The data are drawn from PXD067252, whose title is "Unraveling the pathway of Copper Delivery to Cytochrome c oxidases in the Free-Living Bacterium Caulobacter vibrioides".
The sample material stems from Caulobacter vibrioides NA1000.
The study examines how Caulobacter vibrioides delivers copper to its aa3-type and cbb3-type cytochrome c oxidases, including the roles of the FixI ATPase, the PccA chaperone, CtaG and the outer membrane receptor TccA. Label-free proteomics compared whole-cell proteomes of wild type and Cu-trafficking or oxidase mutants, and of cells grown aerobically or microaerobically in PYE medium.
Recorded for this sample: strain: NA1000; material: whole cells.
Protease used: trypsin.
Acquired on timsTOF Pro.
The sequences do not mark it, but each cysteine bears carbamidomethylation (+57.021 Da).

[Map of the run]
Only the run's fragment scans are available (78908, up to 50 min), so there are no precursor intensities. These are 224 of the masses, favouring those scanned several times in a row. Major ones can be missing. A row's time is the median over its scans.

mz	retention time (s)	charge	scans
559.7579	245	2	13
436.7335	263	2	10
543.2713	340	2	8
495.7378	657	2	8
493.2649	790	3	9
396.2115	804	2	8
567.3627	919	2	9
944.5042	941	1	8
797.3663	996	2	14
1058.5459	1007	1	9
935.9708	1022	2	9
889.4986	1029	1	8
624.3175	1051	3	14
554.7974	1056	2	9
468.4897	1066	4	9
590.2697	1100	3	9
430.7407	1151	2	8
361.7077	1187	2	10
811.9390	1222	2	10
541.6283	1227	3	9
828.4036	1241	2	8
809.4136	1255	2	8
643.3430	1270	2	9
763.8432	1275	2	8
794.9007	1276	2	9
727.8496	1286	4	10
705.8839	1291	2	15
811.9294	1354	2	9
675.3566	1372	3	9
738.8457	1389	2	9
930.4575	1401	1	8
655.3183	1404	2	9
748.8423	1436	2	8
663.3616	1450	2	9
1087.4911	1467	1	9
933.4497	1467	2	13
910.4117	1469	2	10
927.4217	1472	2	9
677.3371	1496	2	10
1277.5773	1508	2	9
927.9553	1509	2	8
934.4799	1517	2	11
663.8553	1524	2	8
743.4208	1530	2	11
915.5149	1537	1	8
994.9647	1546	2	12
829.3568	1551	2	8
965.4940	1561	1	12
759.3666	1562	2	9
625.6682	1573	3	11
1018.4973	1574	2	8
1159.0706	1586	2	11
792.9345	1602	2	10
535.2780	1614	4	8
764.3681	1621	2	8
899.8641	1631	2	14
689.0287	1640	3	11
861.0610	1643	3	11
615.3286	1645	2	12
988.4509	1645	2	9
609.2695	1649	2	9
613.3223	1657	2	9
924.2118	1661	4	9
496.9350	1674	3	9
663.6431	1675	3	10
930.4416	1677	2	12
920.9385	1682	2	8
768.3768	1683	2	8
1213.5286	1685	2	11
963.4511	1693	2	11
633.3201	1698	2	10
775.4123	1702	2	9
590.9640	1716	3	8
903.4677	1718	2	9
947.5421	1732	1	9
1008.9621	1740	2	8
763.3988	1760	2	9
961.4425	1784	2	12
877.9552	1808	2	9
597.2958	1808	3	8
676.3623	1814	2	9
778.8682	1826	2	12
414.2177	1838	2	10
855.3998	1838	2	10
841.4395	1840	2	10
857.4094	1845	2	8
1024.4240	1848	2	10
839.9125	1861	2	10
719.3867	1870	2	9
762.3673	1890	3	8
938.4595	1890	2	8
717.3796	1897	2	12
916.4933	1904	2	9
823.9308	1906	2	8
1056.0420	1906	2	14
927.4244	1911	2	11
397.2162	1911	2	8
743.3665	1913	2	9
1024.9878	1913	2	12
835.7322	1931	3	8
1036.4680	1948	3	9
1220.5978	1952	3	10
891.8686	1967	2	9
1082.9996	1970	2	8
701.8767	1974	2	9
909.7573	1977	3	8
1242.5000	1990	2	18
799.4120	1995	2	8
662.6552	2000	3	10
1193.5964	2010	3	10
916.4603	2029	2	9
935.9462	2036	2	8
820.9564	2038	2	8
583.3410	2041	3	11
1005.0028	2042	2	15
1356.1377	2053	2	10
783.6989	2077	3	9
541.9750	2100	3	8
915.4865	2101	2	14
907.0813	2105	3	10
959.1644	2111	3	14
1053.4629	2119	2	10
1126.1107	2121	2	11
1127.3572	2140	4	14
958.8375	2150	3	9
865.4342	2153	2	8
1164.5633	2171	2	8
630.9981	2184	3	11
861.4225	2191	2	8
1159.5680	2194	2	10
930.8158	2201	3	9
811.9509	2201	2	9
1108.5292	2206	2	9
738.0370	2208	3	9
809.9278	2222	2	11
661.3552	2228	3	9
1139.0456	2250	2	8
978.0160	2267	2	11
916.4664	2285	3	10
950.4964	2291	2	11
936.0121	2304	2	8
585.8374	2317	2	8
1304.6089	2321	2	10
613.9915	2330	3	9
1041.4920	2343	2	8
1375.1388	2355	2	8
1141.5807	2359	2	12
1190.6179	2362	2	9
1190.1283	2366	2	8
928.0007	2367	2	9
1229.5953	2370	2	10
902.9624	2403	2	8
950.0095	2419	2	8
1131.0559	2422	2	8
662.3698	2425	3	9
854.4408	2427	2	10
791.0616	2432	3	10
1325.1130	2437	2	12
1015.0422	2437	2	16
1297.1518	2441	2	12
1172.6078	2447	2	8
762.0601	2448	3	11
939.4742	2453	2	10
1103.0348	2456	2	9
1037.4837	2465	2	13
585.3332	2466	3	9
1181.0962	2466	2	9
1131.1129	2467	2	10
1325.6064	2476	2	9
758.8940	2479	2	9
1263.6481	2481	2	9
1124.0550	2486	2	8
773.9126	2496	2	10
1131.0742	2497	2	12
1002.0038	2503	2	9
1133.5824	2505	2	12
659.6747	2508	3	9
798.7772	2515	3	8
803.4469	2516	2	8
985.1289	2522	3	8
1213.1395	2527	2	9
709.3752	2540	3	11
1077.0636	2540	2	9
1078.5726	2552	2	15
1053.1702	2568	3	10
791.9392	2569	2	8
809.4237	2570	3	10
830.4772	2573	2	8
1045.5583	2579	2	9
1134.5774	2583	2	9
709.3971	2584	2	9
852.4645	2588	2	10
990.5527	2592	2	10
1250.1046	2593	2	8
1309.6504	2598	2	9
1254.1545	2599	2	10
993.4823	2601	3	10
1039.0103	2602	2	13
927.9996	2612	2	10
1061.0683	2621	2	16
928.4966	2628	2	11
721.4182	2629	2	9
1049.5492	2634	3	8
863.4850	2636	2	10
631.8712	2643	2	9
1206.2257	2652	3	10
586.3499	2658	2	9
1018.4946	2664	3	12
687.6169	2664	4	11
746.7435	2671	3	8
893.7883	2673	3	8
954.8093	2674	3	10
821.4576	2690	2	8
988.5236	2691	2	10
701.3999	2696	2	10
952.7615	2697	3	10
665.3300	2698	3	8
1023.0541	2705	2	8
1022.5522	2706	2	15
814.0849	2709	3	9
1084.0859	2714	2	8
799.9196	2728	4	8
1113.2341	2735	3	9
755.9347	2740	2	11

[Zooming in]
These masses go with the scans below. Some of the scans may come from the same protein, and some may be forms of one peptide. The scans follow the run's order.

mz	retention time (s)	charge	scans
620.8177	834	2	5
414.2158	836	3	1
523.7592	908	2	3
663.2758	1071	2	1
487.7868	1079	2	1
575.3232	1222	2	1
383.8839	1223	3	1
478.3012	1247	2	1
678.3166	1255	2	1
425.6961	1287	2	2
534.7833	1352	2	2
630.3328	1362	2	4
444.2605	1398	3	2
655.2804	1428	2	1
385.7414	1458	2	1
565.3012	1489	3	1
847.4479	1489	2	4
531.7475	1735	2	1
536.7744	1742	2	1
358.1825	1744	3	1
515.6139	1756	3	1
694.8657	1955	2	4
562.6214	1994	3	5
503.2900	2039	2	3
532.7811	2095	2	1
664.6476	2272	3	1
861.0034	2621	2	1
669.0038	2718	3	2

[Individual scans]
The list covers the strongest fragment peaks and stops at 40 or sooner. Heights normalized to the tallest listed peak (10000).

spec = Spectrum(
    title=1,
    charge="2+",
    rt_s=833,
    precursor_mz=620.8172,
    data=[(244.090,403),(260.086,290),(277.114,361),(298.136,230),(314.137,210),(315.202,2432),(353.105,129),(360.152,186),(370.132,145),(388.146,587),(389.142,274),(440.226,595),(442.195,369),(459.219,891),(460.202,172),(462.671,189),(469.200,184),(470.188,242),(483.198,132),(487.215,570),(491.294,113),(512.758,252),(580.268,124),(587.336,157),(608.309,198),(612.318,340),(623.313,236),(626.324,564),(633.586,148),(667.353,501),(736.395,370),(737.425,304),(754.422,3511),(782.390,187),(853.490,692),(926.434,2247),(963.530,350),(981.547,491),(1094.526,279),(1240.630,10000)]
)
Candidate sequences: {"SGDQVPARDPAK": "90%"}
Source protein: Poly(3-hydroxyalkanoate) polymerase (CCNA_01444, A0A0H3C9D4)
Fragment ions: {"y3": 315.20, "y7": 754.42, "y8": 853.49, "y9": 981.55, "b3": 260.09, "b4": 388.15, "b5": 487.22, "b9": 926.43, "b11": 1094.53, "y9-H2O": 963.53, "b5-H2O": 469.20, "b5-NH3": 470.19, "a4": 360.15, "a5": 459.22, "p": 1240.63, "internal PARD": 440.23}

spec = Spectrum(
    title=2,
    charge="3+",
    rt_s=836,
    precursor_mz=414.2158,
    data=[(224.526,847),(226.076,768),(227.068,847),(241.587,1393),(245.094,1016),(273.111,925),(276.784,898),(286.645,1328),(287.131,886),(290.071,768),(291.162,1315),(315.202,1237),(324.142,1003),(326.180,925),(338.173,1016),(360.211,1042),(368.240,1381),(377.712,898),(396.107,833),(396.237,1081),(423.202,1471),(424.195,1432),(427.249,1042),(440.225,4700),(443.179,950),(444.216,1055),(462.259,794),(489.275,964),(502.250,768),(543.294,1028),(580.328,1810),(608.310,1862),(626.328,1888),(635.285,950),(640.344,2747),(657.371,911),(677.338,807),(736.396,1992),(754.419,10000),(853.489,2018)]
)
Same neutral mass as scan 1, in a different charge state and at about the same time. Recurring here: scan 1's y3, y7 and y8.
Candidate sequences: {"SGDQVPARDPAK": "90%"}
Source protein: Poly(3-hydroxyalkanoate) polymerase (CCNA_01444, A0A0H3C9D4)
Fragment ions: {"y3": 315.20, "y6": 657.37, "y7": 754.42, "y7²⁺": 377.71, "y8": 853.49, "y8²⁺": 427.25, "y6-NH3": 640.34, "y7-H2O": 736.40, "internal PARD": 440.23}

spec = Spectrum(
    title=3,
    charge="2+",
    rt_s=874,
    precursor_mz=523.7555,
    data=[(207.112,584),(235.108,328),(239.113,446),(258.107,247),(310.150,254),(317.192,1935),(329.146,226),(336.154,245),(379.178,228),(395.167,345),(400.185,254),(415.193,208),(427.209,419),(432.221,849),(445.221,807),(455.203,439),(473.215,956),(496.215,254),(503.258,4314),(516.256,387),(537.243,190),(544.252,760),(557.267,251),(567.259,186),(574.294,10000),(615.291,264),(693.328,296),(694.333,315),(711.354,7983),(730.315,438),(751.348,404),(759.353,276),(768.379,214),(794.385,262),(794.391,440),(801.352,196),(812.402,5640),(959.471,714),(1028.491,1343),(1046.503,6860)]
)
Candidate sequences: {"SFTHAADAAR": "99%"}
Source protein: DUF883 domain-containing protein (CCNA_03674, A0A0H3CC69)
Fragment ions: {"y3": 317.19, "y4": 432.22, "y5": 503.26, "y6": 574.29, "y7": 711.35, "y8": 812.40, "y9": 959.47, "b2": 235.11, "b3": 336.15, "b4": 473.22, "b5": 544.25, "b6": 615.29, "b7": 730.32, "b8": 801.35, "y4-NH3": 415.19, "y6-NH3": 557.27, "y7-NH3": 694.33, "y8-H2O": 794.39, "b4-H2O": 455.20, "a2": 207.11, "a4": 445.22, "a5": 516.26, "p": 1046.50, "internal TH": 239.11, "internal AAD": 258.11, "internal THA": 310.15, "internal AADA": 329.15, "internal HAAD": 395.17}

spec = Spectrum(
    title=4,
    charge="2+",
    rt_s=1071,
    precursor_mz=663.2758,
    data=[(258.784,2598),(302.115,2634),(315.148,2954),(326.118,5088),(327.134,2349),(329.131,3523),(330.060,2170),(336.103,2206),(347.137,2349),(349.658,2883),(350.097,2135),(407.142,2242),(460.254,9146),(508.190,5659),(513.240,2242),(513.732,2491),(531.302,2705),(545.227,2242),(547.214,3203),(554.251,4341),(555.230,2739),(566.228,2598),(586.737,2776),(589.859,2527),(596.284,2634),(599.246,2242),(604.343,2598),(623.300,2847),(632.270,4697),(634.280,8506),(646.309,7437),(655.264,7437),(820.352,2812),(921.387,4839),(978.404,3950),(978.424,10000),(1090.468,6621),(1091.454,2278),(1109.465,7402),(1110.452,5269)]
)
Candidate sequences: {"MSQGEM(ox)DAGLDR": "90%"}
Source protein: L-serine dehydratase (CCNA_03206, A0A0H3CB11)
Fragment ions: {"y4": 460.25, "y6": 646.31, "y10²⁺": 554.25, "b3": 347.14, "y6-NH3²⁺": 315.15, "y10-NH3": 1090.47, "y10-H2O²⁺": 545.23, "b3-H2O": 329.13}
Probably co-isolated: AMM(ox)GTGEGTGEDR (2+, m/z 664.27): b4 407.14, b5 508.19, y6 634.28, y9 921.39

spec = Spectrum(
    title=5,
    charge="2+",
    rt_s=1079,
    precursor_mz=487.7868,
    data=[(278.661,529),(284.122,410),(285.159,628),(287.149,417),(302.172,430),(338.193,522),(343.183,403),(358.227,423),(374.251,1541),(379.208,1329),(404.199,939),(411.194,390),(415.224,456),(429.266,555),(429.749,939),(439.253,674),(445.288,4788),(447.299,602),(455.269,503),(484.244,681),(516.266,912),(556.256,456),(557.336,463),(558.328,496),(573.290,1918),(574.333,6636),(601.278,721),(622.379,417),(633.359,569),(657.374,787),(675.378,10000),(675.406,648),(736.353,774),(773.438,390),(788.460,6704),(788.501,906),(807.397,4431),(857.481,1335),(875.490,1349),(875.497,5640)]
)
Candidate sequences: {"VSLTEAAKR": "99%"}
Source protein: DUF883 domain-containing protein (CCNA_03674, A0A0H3CC69)
Fragment ions: {"y3": 374.25, "y4": 445.29, "y5": 574.33, "y6": 675.38, "y6²⁺": 338.19, "y7": 788.46, "y8": 875.50, "y5-H2O²⁺": 278.66, "y6-H2O": 657.37, "y8-H2O": 857.48, "internal SLT": 302.17}

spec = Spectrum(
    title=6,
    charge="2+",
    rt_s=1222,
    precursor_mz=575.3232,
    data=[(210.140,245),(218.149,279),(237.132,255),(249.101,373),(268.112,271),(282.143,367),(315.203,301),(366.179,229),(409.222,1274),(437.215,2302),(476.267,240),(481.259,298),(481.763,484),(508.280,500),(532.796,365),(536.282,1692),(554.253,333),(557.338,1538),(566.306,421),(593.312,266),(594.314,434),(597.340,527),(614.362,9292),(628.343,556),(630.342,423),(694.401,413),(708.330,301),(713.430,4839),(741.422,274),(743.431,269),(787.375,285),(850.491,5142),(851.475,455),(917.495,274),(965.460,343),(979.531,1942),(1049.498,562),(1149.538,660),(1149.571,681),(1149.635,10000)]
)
Candidate sequences: {"AVEHVGPSVVR": "99%"}
Source protein: DegQ-family trypsin-like serine prototease (CCNA_00738, A0A0H3C5F5)
Fragment ions: {"y5": 557.34, "y6": 614.36, "y7": 713.43, "y8": 850.49, "y9": 979.53, "b4": 437.22, "b5": 536.28, "y6-NH3": 597.34, "y9-H2O²⁺": 481.26, "b3-H2O": 282.14, "a4": 409.22, "p": 1149.64, "internal HV": 237.13, "internal VEH": 366.18}

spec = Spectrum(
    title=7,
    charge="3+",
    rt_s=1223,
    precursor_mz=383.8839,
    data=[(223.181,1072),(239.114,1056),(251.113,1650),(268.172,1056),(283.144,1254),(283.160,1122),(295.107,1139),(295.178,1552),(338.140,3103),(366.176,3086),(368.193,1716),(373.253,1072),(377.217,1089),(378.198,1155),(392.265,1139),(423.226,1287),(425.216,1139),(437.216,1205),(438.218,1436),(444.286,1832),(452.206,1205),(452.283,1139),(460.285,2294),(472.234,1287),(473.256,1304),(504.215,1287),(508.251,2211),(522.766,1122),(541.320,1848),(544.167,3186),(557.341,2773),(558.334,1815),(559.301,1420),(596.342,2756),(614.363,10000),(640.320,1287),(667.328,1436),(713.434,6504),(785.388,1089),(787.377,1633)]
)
The same neutral mass as scan 6, in a different charge state and at about the same time. Recurring here: that scan's b4, y5, y6 and y7.
Candidate sequences: {"AVEHVGPSVVR": "99%"}
Source protein: DegQ-family trypsin-like serine prototease (CCNA_00738, A0A0H3C5F5)
Fragment ions: {"y3": 373.25, "y4": 460.29, "y5": 557.34, "y6": 614.36, "y7": 713.43, "b4": 437.22, "y6-H2O": 596.34, "internal VEH": 366.18}

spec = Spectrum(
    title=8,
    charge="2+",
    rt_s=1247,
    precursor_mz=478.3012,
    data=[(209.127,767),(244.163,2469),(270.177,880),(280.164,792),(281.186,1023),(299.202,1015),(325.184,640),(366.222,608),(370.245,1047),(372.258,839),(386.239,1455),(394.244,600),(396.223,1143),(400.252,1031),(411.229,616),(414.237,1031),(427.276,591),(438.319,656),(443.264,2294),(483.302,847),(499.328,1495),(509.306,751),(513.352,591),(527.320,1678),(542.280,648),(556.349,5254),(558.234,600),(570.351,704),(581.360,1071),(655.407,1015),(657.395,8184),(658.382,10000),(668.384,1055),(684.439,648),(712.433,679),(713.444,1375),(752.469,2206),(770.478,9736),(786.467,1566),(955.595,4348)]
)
Candidate sequences: {"GKLTLGAAPK": "99%"}
Source protein: Glucose / sorbosone dehydrogenase (CCNA_01575, A0A0H3C7S1)
Fragment ions: {"y2": 244.16, "y4": 386.24, "y5": 443.26, "y6": 556.35, "y7": 657.40, "y8": 770.48, "b3": 299.20, "b4": 400.25, "b6": 570.35, "b8": 712.43, "y8-H2O": 752.47, "a4": 372.26, "a8": 684.44, "p": 955.60}

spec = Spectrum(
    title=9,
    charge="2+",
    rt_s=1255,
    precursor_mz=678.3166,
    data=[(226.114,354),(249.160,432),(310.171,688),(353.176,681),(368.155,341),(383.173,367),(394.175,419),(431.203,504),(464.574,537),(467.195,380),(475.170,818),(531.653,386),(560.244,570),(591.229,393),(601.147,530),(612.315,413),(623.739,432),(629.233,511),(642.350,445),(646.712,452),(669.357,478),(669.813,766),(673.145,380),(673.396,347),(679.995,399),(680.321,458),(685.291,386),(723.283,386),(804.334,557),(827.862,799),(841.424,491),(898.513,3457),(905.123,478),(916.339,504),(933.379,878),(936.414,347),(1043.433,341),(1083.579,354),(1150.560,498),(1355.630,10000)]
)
Candidate sequences: {"RTGEDMNEIYK": "90%"}
Source protein: L-serine dehydratase (CCNA_03206, A0A0H3CB11)
Fragment ions: {"y2": 310.17, "b7": 804.33, "b8": 933.38, "b8²⁺": 467.20, "b8-NH3": 916.34, "p-NH3²⁺": 669.81, "p": 1355.63}

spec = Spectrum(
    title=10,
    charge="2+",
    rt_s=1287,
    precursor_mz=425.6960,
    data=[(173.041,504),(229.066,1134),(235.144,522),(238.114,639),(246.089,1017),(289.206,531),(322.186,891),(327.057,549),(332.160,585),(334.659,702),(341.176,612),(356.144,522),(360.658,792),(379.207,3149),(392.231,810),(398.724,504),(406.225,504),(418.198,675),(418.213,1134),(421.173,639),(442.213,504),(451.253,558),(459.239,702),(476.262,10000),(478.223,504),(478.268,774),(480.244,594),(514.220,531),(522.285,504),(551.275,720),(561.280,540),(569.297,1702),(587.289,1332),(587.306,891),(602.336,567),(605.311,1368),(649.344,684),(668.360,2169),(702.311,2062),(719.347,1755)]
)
Candidate sequences: {"MNEPGFR": "99%"}
Source protein: Amino acid efflux permease (CCNA_00125, A0A0H3C614)
Fragment ions: {"y2": 322.19, "y3": 379.21, "y4": 476.26, "y5": 605.31, "y6": 719.35, "b2": 246.09, "y4-NH3": 459.24, "y5-H2O": 587.29, "y6-NH3": 702.31, "b2-NH3": 229.07}

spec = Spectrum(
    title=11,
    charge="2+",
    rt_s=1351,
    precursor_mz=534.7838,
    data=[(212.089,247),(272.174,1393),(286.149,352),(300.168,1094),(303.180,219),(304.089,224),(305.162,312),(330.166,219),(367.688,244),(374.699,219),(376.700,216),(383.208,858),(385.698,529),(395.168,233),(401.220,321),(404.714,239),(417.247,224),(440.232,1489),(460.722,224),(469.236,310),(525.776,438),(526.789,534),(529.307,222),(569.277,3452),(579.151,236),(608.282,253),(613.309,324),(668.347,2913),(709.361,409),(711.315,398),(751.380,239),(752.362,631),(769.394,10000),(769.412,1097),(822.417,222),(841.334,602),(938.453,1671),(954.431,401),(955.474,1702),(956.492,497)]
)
Candidate sequences: {"LWTVEHGAR": "99%"}
Source protein: Glucose / sorbosone dehydrogenase (CCNA_01575, A0A0H3C7S1)
Fragment ions: {"y3": 303.18, "y4": 440.23, "y5": 569.28, "y6": 668.35, "y7": 769.39, "y8": 955.47, "b2": 300.17, "b3": 401.22, "y3-NH3": 286.15, "y7-H2O": 751.38, "y7-NH3": 752.36, "y8-NH3": 938.45, "y8-H2O²⁺": 469.24, "b3-H2O": 383.21, "b6-H2O²⁺": 374.70, "a2": 272.17, "p-H2O²⁺": 525.78, "internal TVE": 330.17, "internal EHGA": 395.17}

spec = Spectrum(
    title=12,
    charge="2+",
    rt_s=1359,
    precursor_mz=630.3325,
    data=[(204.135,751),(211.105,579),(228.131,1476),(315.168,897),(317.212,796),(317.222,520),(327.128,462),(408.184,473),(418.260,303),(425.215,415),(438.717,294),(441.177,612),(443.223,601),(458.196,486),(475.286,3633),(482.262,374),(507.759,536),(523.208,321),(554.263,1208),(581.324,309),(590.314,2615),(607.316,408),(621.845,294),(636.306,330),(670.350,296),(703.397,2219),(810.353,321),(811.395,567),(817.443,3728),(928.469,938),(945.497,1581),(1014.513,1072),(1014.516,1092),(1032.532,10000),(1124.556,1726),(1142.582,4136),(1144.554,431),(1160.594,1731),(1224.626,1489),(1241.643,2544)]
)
Candidate sequences: {"VQSQNLDGTLGK": "99%"}
Source protein: Glucose / sorbosone dehydrogenase (CCNA_01575, A0A0H3C7S1)
Fragment ions: {"y2": 204.14, "y3": 317.22, "y4": 418.26, "y5": 475.29, "y6": 590.31, "y7": 703.40, "y8": 817.44, "y9": 945.50, "y10": 1032.53, "y11": 1160.59, "b2": 228.13, "b3": 315.17, "b4": 443.22, "b6": 670.35, "y9-NH3": 928.47, "y10-H2O": 1014.52, "y10-H2O²⁺": 507.76, "y11-H2O": 1142.58, "b2-NH3": 211.11, "b4-H2O": 425.22, "internal QSQN": 458.20}

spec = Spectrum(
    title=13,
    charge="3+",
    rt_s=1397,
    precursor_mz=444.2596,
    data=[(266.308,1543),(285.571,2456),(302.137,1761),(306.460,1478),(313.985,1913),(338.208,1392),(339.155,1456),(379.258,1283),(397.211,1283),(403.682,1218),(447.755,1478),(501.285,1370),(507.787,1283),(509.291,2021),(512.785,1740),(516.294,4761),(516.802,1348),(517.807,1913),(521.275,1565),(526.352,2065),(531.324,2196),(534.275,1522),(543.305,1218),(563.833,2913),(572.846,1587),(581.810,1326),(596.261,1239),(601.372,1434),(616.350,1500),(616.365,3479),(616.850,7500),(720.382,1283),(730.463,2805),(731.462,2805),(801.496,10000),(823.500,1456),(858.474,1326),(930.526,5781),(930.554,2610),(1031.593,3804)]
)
Relative to scan 5, this peptide measures about 356.20 Da heavier. Moved by the same mass, divided by the ion's charge: scan 5's y3 to 730.46 (y6 here), y4 to 801.50 (y7 here), y5 to 930.53 (y8 here), y6 to 1031.59 (y9 here), y6²⁺ to 516.29 (y9²⁺ here).
Candidate sequences: {"VSLTEAAKRVEK": "99%"}
Source protein: DUF883 domain-containing protein (CCNA_03674, A0A0H3CC69)
Fragment ions: {"y4": 531.32, "y6": 730.46, "y7": 801.50, "y8": 930.53, "y9": 1031.59, "y9²⁺": 516.29, "y10²⁺": 572.85, "y11²⁺": 616.35, "y9-NH3²⁺": 507.79, "y10-H2O²⁺": 563.83, "internal TEA": 302.14}

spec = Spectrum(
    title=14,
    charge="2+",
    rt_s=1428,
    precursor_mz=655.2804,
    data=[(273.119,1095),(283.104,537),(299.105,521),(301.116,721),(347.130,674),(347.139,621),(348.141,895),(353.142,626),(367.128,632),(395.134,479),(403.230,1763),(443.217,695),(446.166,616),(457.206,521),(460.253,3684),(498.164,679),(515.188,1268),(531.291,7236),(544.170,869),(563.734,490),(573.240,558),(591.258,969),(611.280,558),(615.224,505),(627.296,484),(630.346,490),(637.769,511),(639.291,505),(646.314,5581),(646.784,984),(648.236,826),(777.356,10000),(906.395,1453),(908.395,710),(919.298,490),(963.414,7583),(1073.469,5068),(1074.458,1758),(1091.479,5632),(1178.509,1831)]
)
Relative to scan 4, the neutral mass is about 15.99 Da lighter. Recurring here: scan 4's b3, y4 and y6.
Candidate sequences: {"MSQGEMDAGLDR": "99%"}
Source protein: L-serine dehydratase (CCNA_03206, A0A0H3CB11)
Fragment ions: {"y3": 403.23, "y4": 460.25, "y5": 531.29, "y6": 646.31, "y7": 777.36, "y8": 906.40, "y9": 963.41, "y10": 1091.48, "y11": 1178.51, "b3": 347.14, "y2-NH3": 273.12, "y10-H2O": 1073.47, "y10-NH3": 1074.46, "b5-H2O": 515.19}

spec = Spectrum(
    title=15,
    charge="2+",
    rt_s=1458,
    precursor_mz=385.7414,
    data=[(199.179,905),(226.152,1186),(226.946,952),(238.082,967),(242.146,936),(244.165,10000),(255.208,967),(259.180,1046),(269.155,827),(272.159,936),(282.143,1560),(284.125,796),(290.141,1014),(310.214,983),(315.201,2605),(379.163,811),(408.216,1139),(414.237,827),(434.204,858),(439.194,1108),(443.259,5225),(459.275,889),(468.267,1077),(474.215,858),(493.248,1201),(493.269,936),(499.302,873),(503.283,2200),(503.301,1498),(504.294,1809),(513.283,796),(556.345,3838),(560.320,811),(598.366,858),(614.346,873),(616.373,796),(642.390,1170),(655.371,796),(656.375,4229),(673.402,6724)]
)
Against scan 8, the neutral mass is about 185.12 Da lighter. The peaks in common include scan 8's y2, y5 and y6.
Candidate sequences: {"LTLGAAPK": "95%"}
Source protein: Glucose / sorbosone dehydrogenase (CCNA_01575, A0A0H3C7S1)
Fragment ions: {"y2": 244.17, "y3": 315.20, "y5": 443.26, "y6": 556.35, "b3-H2O": 310.21, "internal TLG": 272.16}

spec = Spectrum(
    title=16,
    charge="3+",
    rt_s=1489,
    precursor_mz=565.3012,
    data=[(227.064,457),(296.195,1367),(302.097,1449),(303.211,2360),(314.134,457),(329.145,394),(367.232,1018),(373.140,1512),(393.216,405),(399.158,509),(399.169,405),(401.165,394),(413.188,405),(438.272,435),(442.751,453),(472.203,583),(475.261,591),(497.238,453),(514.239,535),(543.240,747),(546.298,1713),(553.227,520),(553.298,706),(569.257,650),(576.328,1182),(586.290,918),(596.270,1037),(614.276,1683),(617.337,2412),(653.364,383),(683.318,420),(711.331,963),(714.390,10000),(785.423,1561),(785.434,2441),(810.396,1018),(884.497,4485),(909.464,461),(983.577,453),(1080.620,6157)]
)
Candidate sequences: {"AAGEDVAPVVAPAAGDKR": "99%"}
Source protein: Poly(3-hydroxyalkanoate) polymerase (CCNA_01444, A0A0H3C9D4)
Fragment ions: {"y2": 303.21, "y4": 475.26, "y5": 546.30, "y6": 617.34, "y7": 714.39, "y8": 785.42, "y8²⁺": 393.22, "y9": 884.50, "y9²⁺": 442.75, "y11": 1080.62, "y12²⁺": 576.33, "b4": 329.15, "b6": 543.24, "b7": 614.28, "b8": 711.33, "b9": 810.40, "b10": 909.46, "b7-H2O": 596.27, "internal PVV": 296.20, "internal GED": 302.10, "internal VAPV": 367.23, "internal GEDV": 401.17}

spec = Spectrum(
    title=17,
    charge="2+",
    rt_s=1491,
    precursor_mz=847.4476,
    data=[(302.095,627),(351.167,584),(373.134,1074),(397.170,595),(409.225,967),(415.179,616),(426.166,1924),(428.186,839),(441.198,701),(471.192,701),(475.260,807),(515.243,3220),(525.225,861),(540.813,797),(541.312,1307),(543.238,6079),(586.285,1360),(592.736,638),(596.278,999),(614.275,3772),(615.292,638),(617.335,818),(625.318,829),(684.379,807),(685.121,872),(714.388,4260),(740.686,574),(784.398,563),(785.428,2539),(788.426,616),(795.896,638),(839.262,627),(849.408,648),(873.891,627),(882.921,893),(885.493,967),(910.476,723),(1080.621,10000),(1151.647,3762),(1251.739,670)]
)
The same neutral mass as scan 16, at another charge and at about the same time. The peaks in common include scan 16's b6, b7, y4, y6, y7, y8 and y11.
Candidate sequences: {"AAGEDVAPVVAPAAGDKR": "90%"}
Source protein: Poly(3-hydroxyalkanoate) polymerase (CCNA_01444, A0A0H3C9D4)
Fragment ions: {"y4": 475.26, "y6": 617.34, "y7": 714.39, "y8": 785.43, "y11": 1080.62, "y11²⁺": 540.81, "y12": 1151.65, "b6": 543.24, "b7": 614.28, "b5-H2O": 426.17, "b6-H2O": 525.23, "a6": 515.24, "a7": 586.29, "internal GED": 302.10, "internal AGED": 373.13, "internal EDVA": 415.18}

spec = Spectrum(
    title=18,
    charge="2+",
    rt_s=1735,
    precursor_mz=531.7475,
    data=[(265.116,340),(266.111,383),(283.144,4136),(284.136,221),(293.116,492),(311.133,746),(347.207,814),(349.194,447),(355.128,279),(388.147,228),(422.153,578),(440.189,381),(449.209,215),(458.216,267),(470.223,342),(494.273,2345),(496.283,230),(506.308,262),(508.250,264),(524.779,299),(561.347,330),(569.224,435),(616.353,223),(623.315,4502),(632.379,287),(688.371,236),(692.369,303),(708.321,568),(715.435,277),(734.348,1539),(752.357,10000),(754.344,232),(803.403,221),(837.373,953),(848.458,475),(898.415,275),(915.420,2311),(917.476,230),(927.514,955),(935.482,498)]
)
Candidate sequences: {"FYEEFATR": "99%"}
Source protein: Probable flagellum biosynthesis repressor protein FlbT (flbT, B8H5S2)
Fragment ions: {"y3": 347.21, "y4": 494.27, "y5": 623.32, "y6": 752.36, "y7": 915.42, "y7²⁺": 458.22, "b4": 569.22, "y6-H2O": 734.35, "y7-H2O²⁺": 449.21, "a2": 283.14, "internal YE": 293.12, "internal YEE": 422.15}

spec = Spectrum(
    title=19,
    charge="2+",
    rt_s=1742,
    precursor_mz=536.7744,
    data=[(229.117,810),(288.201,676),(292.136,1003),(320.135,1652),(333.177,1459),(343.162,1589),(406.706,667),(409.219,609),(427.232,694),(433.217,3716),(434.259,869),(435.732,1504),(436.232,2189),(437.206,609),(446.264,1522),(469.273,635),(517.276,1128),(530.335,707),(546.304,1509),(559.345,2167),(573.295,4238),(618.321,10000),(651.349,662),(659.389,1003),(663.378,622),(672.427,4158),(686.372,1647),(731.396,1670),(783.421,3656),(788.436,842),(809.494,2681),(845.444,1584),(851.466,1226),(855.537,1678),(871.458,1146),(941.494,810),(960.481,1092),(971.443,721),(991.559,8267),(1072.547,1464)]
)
Candidate sequences: {"MASPLHFGGR": "99%"}
Source protein: Glucose / sorbosone dehydrogenase (CCNA_01575, A0A0H3C7S1)
Fragment ions: {"y4": 436.23, "y5": 573.30, "y6": 686.37, "y7": 783.42, "y8²⁺": 435.73, "y9": 941.49}

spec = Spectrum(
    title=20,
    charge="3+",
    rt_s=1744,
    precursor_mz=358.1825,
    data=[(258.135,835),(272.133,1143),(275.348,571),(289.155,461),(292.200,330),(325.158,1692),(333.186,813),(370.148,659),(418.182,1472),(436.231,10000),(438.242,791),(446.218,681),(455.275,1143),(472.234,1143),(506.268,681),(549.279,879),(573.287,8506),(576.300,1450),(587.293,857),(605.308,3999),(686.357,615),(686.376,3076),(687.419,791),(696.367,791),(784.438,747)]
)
Same neutral mass as scan 19, in a different charge state and at about the same time. Recurring here: that scan's y4, y5 and y6.
Candidate sequences: {"MASPLHFGGR": "90%"}
Source protein: Glucose / sorbosone dehydrogenase (CCNA_01575, A0A0H3C7S1)
Fragment ions: {"y4": 436.23, "y5": 573.29, "y6": 686.38, "y3-NH3": 272.13}

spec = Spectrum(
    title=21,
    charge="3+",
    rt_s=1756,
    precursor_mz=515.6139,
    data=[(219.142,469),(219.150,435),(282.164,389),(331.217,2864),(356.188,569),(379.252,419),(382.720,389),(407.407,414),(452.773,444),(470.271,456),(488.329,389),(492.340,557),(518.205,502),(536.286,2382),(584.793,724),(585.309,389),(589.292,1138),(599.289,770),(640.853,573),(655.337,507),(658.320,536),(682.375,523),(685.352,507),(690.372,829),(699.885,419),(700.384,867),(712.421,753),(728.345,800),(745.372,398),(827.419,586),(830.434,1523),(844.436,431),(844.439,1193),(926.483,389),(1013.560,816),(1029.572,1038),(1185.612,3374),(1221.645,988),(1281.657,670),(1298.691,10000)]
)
Candidate sequences: {"FVLNGAVVQNGDRR": "90%"}
Source protein: Probable flagellum biosynthesis repressor protein FlbT (flbT, B8H5S2)
Fragment ions: {"y2": 331.22, "y6": 745.37, "y7": 844.44, "y10²⁺": 536.29, "y11": 1185.61, "y12": 1298.69, "y6-NH3": 728.35, "y7-NH3": 827.42, "y8-NH3": 926.48, "y11-NH3²⁺": 584.79, "y12-NH3": 1281.66, "y12-H2O²⁺": 640.85, "y13-H2O²⁺": 690.37, "b6-NH3": 585.31, "a2": 219.15}

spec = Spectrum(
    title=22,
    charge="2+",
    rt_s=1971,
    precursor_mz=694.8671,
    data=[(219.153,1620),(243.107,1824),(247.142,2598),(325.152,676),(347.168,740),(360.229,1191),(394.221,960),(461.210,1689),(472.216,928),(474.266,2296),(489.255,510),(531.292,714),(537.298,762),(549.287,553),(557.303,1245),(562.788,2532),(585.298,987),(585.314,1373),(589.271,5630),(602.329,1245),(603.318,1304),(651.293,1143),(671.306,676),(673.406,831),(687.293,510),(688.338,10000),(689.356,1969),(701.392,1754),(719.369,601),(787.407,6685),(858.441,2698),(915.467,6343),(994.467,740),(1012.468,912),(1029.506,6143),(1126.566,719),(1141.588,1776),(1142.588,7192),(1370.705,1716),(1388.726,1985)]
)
Relative to scan 21, the neutral mass is about 156.10 Da lighter. Moved by the same mass: that scan's y6 to 589.27 (y5 here), y7 to 688.34 (y6 here), y11 to 1029.51 (y10 here), y12 to 1142.59 (y11 here).
Candidate sequences: {"FVLNGAVVQNGDR": "99%"}
Source protein: Probable flagellum biosynthesis repressor protein FlbT (flbT, B8H5S2)
Fragment ions: {"y3": 347.17, "y4": 461.21, "y5": 589.27, "y6": 688.34, "y7": 787.41, "y8": 858.44, "y9": 915.47, "y10": 1029.51, "y11": 1142.59, "b2": 247.14, "b3": 360.23, "b4": 474.27, "b5": 531.29, "b6": 602.33, "b7": 701.39, "y6-NH3": 671.31, "y10-NH3": 1012.47, "y11-H2O²⁺": 562.79, "b6-NH3": 585.30, "a2": 219.15, "a7": 673.41, "p": 1388.73, "internal QN": 243.11}

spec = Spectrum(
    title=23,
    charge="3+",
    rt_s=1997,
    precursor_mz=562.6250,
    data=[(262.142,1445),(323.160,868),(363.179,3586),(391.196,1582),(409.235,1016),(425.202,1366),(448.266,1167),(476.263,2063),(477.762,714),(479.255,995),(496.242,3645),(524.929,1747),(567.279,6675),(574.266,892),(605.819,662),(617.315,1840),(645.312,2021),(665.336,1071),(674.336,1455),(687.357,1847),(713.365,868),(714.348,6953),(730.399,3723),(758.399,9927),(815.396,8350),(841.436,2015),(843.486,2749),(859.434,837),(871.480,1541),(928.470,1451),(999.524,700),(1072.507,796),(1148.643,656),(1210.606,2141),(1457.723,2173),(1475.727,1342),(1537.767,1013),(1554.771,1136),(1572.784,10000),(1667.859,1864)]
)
Candidate sequences: {"LPQHPNALTFAAYDK": "99%"}
Source protein: L-serine dehydratase (CCNA_03206, A0A0H3CB11)
Fragment ions: {"y2": 262.14, "y3": 425.20, "y4": 496.24, "y5": 567.28, "y6": 714.35, "y7": 815.40, "y8": 928.47, "y9": 999.52, "y11": 1210.61, "y11²⁺": 605.82, "y12²⁺": 674.34, "y13": 1475.73, "y14": 1572.78, "y14³⁺": 524.93, "b4": 476.26, "b6": 687.36, "b7": 758.40, "b8": 871.48, "y12-H2O²⁺": 665.34, "y13-H2O": 1457.72, "y14-H2O": 1554.77, "b9-H2O²⁺": 477.76, "a4": 448.27, "a7": 730.40, "a8": 843.49, "internal PQH": 363.18, "internal TFAA": 391.20, "internal PQHPNA": 645.31}

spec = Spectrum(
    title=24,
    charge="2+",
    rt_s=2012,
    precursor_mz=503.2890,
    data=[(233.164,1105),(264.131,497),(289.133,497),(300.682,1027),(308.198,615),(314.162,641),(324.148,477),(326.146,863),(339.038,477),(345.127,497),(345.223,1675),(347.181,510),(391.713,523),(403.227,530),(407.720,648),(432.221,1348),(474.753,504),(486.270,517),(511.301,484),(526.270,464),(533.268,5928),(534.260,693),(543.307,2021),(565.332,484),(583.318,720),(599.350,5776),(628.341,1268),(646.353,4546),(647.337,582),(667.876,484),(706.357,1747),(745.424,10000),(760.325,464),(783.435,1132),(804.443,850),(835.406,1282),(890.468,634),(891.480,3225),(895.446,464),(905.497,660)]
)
Candidate sequences: {"FIVITAEGR": "99%"}
Source protein: DegQ-family trypsin-like serine prototease (CCNA_00738, A0A0H3C5F5)
Fragment ions: {"y4": 432.22, "y5": 533.27, "y6": 646.35, "y7": 745.42, "y6-H2O": 628.34, "a2": 233.16}

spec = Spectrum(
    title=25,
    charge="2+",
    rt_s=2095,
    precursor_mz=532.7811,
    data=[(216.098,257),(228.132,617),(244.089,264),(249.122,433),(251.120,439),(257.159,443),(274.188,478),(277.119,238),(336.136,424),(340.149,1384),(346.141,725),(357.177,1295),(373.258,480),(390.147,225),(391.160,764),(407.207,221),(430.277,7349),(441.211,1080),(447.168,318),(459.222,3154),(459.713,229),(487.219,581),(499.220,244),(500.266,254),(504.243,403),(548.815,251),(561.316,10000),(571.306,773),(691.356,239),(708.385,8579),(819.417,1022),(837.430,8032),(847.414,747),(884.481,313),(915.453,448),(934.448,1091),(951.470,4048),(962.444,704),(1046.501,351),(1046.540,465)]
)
Candidate sequences: {"LNEFMGVVR": "99%"}
Source protein: Probable flagellum biosynthesis repressor protein FlbT (flbT, B8H5S2)
Fragment ions: {"y2": 274.19, "y3": 373.26, "y4": 430.28, "y5": 561.32, "y6": 708.39, "y7": 837.43, "y8": 951.47, "b2": 228.13, "b3": 357.18, "b4": 504.24, "y2-NH3": 257.16, "y6-NH3": 691.36, "y7-H2O": 819.42, "y8-NH3": 934.45, "b3-NH3": 340.15, "b4-NH3": 487.22, "internal EF-CO": 249.12, "internal EF": 277.12, "internal FMG": 336.14, "internal NEF": 391.16}

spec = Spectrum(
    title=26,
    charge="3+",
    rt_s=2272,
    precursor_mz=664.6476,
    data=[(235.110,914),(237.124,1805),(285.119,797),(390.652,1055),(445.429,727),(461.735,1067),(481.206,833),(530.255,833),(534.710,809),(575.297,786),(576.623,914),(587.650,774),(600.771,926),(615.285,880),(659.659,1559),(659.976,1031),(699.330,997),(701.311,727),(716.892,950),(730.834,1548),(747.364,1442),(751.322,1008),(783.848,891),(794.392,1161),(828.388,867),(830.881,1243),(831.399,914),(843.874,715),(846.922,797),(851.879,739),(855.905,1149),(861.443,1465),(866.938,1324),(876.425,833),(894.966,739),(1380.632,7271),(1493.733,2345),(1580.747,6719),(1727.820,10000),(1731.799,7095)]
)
Candidate sequences: {"TYFSIGGGFVRDEAEMGR": "60%", "something unlisted": "40%"}
Source protein: L-serine dehydratase (CCNA_03206, A0A0H3CB11), if the peptide is right
Fragment ions: {"y13": 1380.63, "y14": 1493.73, "y14²⁺": 747.36, "y15": 1580.75, "y16": 1727.82, "y16-NH3²⁺": 855.91, "b4-H2O": 481.21, "a2": 237.12, "internal FS": 235.11}

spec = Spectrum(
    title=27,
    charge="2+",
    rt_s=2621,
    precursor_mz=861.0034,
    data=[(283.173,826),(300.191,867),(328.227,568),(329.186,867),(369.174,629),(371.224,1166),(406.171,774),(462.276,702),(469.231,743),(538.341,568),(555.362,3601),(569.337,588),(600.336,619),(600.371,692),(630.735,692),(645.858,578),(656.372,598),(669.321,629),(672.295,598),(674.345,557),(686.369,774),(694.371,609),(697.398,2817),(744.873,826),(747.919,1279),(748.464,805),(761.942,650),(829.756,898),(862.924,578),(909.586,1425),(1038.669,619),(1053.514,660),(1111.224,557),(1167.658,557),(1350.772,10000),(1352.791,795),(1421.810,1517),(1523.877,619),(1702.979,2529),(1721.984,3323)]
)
Candidate sequences: {"VVTAPTN(deam)GAAGLIPAVLR": "80%", "something unlisted": "20%"}
Source protein: L-serine dehydratase (CCNA_03206, A0A0H3CB11), if the peptide is right
Fragment ions: {"y5": 555.36, "y9": 909.59, "y14": 1350.77, "y15": 1421.81, "y16²⁺": 761.94, "b3": 300.19, "b4": 371.22, "b6": 569.34, "y5-NH3": 538.34}

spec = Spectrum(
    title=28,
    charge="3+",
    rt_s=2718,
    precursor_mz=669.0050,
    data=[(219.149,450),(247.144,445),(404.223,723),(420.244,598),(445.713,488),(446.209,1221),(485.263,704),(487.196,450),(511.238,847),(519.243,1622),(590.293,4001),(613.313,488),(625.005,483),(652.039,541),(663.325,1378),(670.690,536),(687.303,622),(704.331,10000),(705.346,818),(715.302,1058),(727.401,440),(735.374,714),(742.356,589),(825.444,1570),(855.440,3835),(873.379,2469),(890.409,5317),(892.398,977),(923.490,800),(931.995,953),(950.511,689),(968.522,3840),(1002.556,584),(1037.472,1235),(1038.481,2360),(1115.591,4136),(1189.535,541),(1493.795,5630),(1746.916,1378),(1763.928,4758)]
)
Candidate sequences: {"EPRPFDLLFWNADQTR": "99%"}
Source protein: Poly(3-hydroxyalkanoate) polymerase (CCNA_01444, A0A0H3C9D4)
Fragment ions: {"y3": 404.22, "y4": 519.24, "y5": 590.29, "y6": 704.33, "y7": 890.41, "y7²⁺": 445.71, "y8": 1037.47, "b6": 742.36, "b7": 855.44, "b8": 968.52, "b9": 1115.59, "y6-NH3": 687.30, "y7-NH3": 873.38, "b8-H2O": 950.51, "b12-NH3²⁺": 735.37, "p-NH3³⁺": 663.33, "internal WNAD": 487.20, "internal PRPFD": 613.31}

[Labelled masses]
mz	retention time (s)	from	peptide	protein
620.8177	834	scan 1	SGDQVPARDPAK	Poly(3-hydroxyalkanoate) polymerase (A0A0H3C9D4)
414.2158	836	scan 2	SGDQVPARDPAK	Poly(3-hydroxyalkanoate) polymerase (A0A0H3C9D4)
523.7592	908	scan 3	SFTHAADAAR	DUF883 domain-containing protein (A0A0H3CC69)
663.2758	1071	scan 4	MSQGEM(ox)DAGLDR	L-serine dehydratase (A0A0H3CB11)
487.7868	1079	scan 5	VSLTEAAKR	DUF883 domain-containing protein (A0A0H3CC69)
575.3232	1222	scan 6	AVEHVGPSVVR	DegQ-family trypsin-like serine prototease (A0A0H3C5F5)
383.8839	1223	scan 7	AVEHVGPSVVR	DegQ-family trypsin-like serine prototease (A0A0H3C5F5)
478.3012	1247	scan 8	GKLTLGAAPK	Glucose / sorbosone dehydrogenase (A0A0H3C7S1)
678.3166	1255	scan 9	RTGEDMNEIYK	L-serine dehydratase (A0A0H3CB11)
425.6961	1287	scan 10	MNEPGFR	Amino acid efflux permease (A0A0H3C614)
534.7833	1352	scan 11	LWTVEHGAR	Glucose / sorbosone dehydrogenase (A0A0H3C7S1)
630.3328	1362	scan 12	VQSQNLDGTLGK	Glucose / sorbosone dehydrogenase (A0A0H3C7S1)
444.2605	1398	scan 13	VSLTEAAKRVEK	DUF883 domain-containing protein (A0A0H3CC69)
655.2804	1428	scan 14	MSQGEMDAGLDR	L-serine dehydratase (A0A0H3CB11)
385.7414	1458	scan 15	LTLGAAPK	Glucose / sorbosone dehydrogenase (A0A0H3C7S1)
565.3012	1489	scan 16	AAGEDVAPVVAPAAGDKR	Poly(3-hydroxyalkanoate) polymerase (A0A0H3C9D4)
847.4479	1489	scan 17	AAGEDVAPVVAPAAGDKR	Poly(3-hydroxyalkanoate) polymerase (A0A0H3C9D4)
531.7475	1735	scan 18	FYEEFATR	flbT
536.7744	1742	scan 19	MASPLHFGGR	Glucose / sorbosone dehydrogenase (A0A0H3C7S1)
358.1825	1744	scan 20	MASPLHFGGR	Glucose / sorbosone dehydrogenase (A0A0H3C7S1)
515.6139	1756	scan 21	FVLNGAVVQNGDRR	flbT
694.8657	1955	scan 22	FVLNGAVVQNGDR	flbT
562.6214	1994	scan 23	LPQHPNALTFAAYDK	L-serine dehydratase (A0A0H3CB11)
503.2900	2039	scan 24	FIVITAEGR	DegQ-family trypsin-like serine prototease (A0A0H3C5F5)
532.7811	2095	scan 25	LNEFMGVVR	flbT
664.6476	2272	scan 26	TYFSIGGGFVRDEAEMGR (uncertain)	L-serine dehydratase (A0A0H3CB11), if the peptide is right
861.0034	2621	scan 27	VVTAPTN(deam)GAAGLIPAVLR (uncertain)	L-serine dehydratase (A0A0H3CB11), if the peptide is right
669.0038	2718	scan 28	EPRPFDLLFWNADQTR	Poly(3-hydroxyalkanoate) polymerase (A0A0H3C9D4)

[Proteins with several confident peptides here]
- Scans 1, 2, 16, 17 and 28: 3 peptides of Poly(3-hydroxyalkanoate) polymerase (CCNA_01444, A0A0H3C9D4). These scans cover residues 166-183, 499-514 and 641-652 of its 672 residues.
- Scans 3, 5 and 13: 3 peptides of DUF883 domain-containing protein (CCNA_03674, A0A0H3CC69). These scans cover residues 28-49 of its 114 residues.
- Scans 4, 9, 14 and 23: 3 peptides of L-serine dehydratase (CCNA_03206, A0A0H3CB11). These scans cover residues 121-135, 204-215 and 434-444 of its 462 residues. Scans 26 and 27 may belong here too.
- Scans 6, 7 and 24: 2 peptides of DegQ-family trypsin-like serine prototease (CCNA_00738, A0A0H3C5F5). These scans cover residues 66-76 and 114-122 of its 363 residues.
- Scans 8, 11, 12, 15, 19 and 20: 5 peptides of Glucose / sorbosone dehydrogenase (CCNA_01575, A0A0H3C7S1). These scans cover residues 155-164, 178-187, 210-221 and 266-274 of its 408 residues.
- Scans 18, 21, 22 and 25: 4 peptides of Probable flagellum biosynthesis repressor protein FlbT (flbT, B8H5S2). These scans cover residues 13-26 and 73-89 of its 141 residues.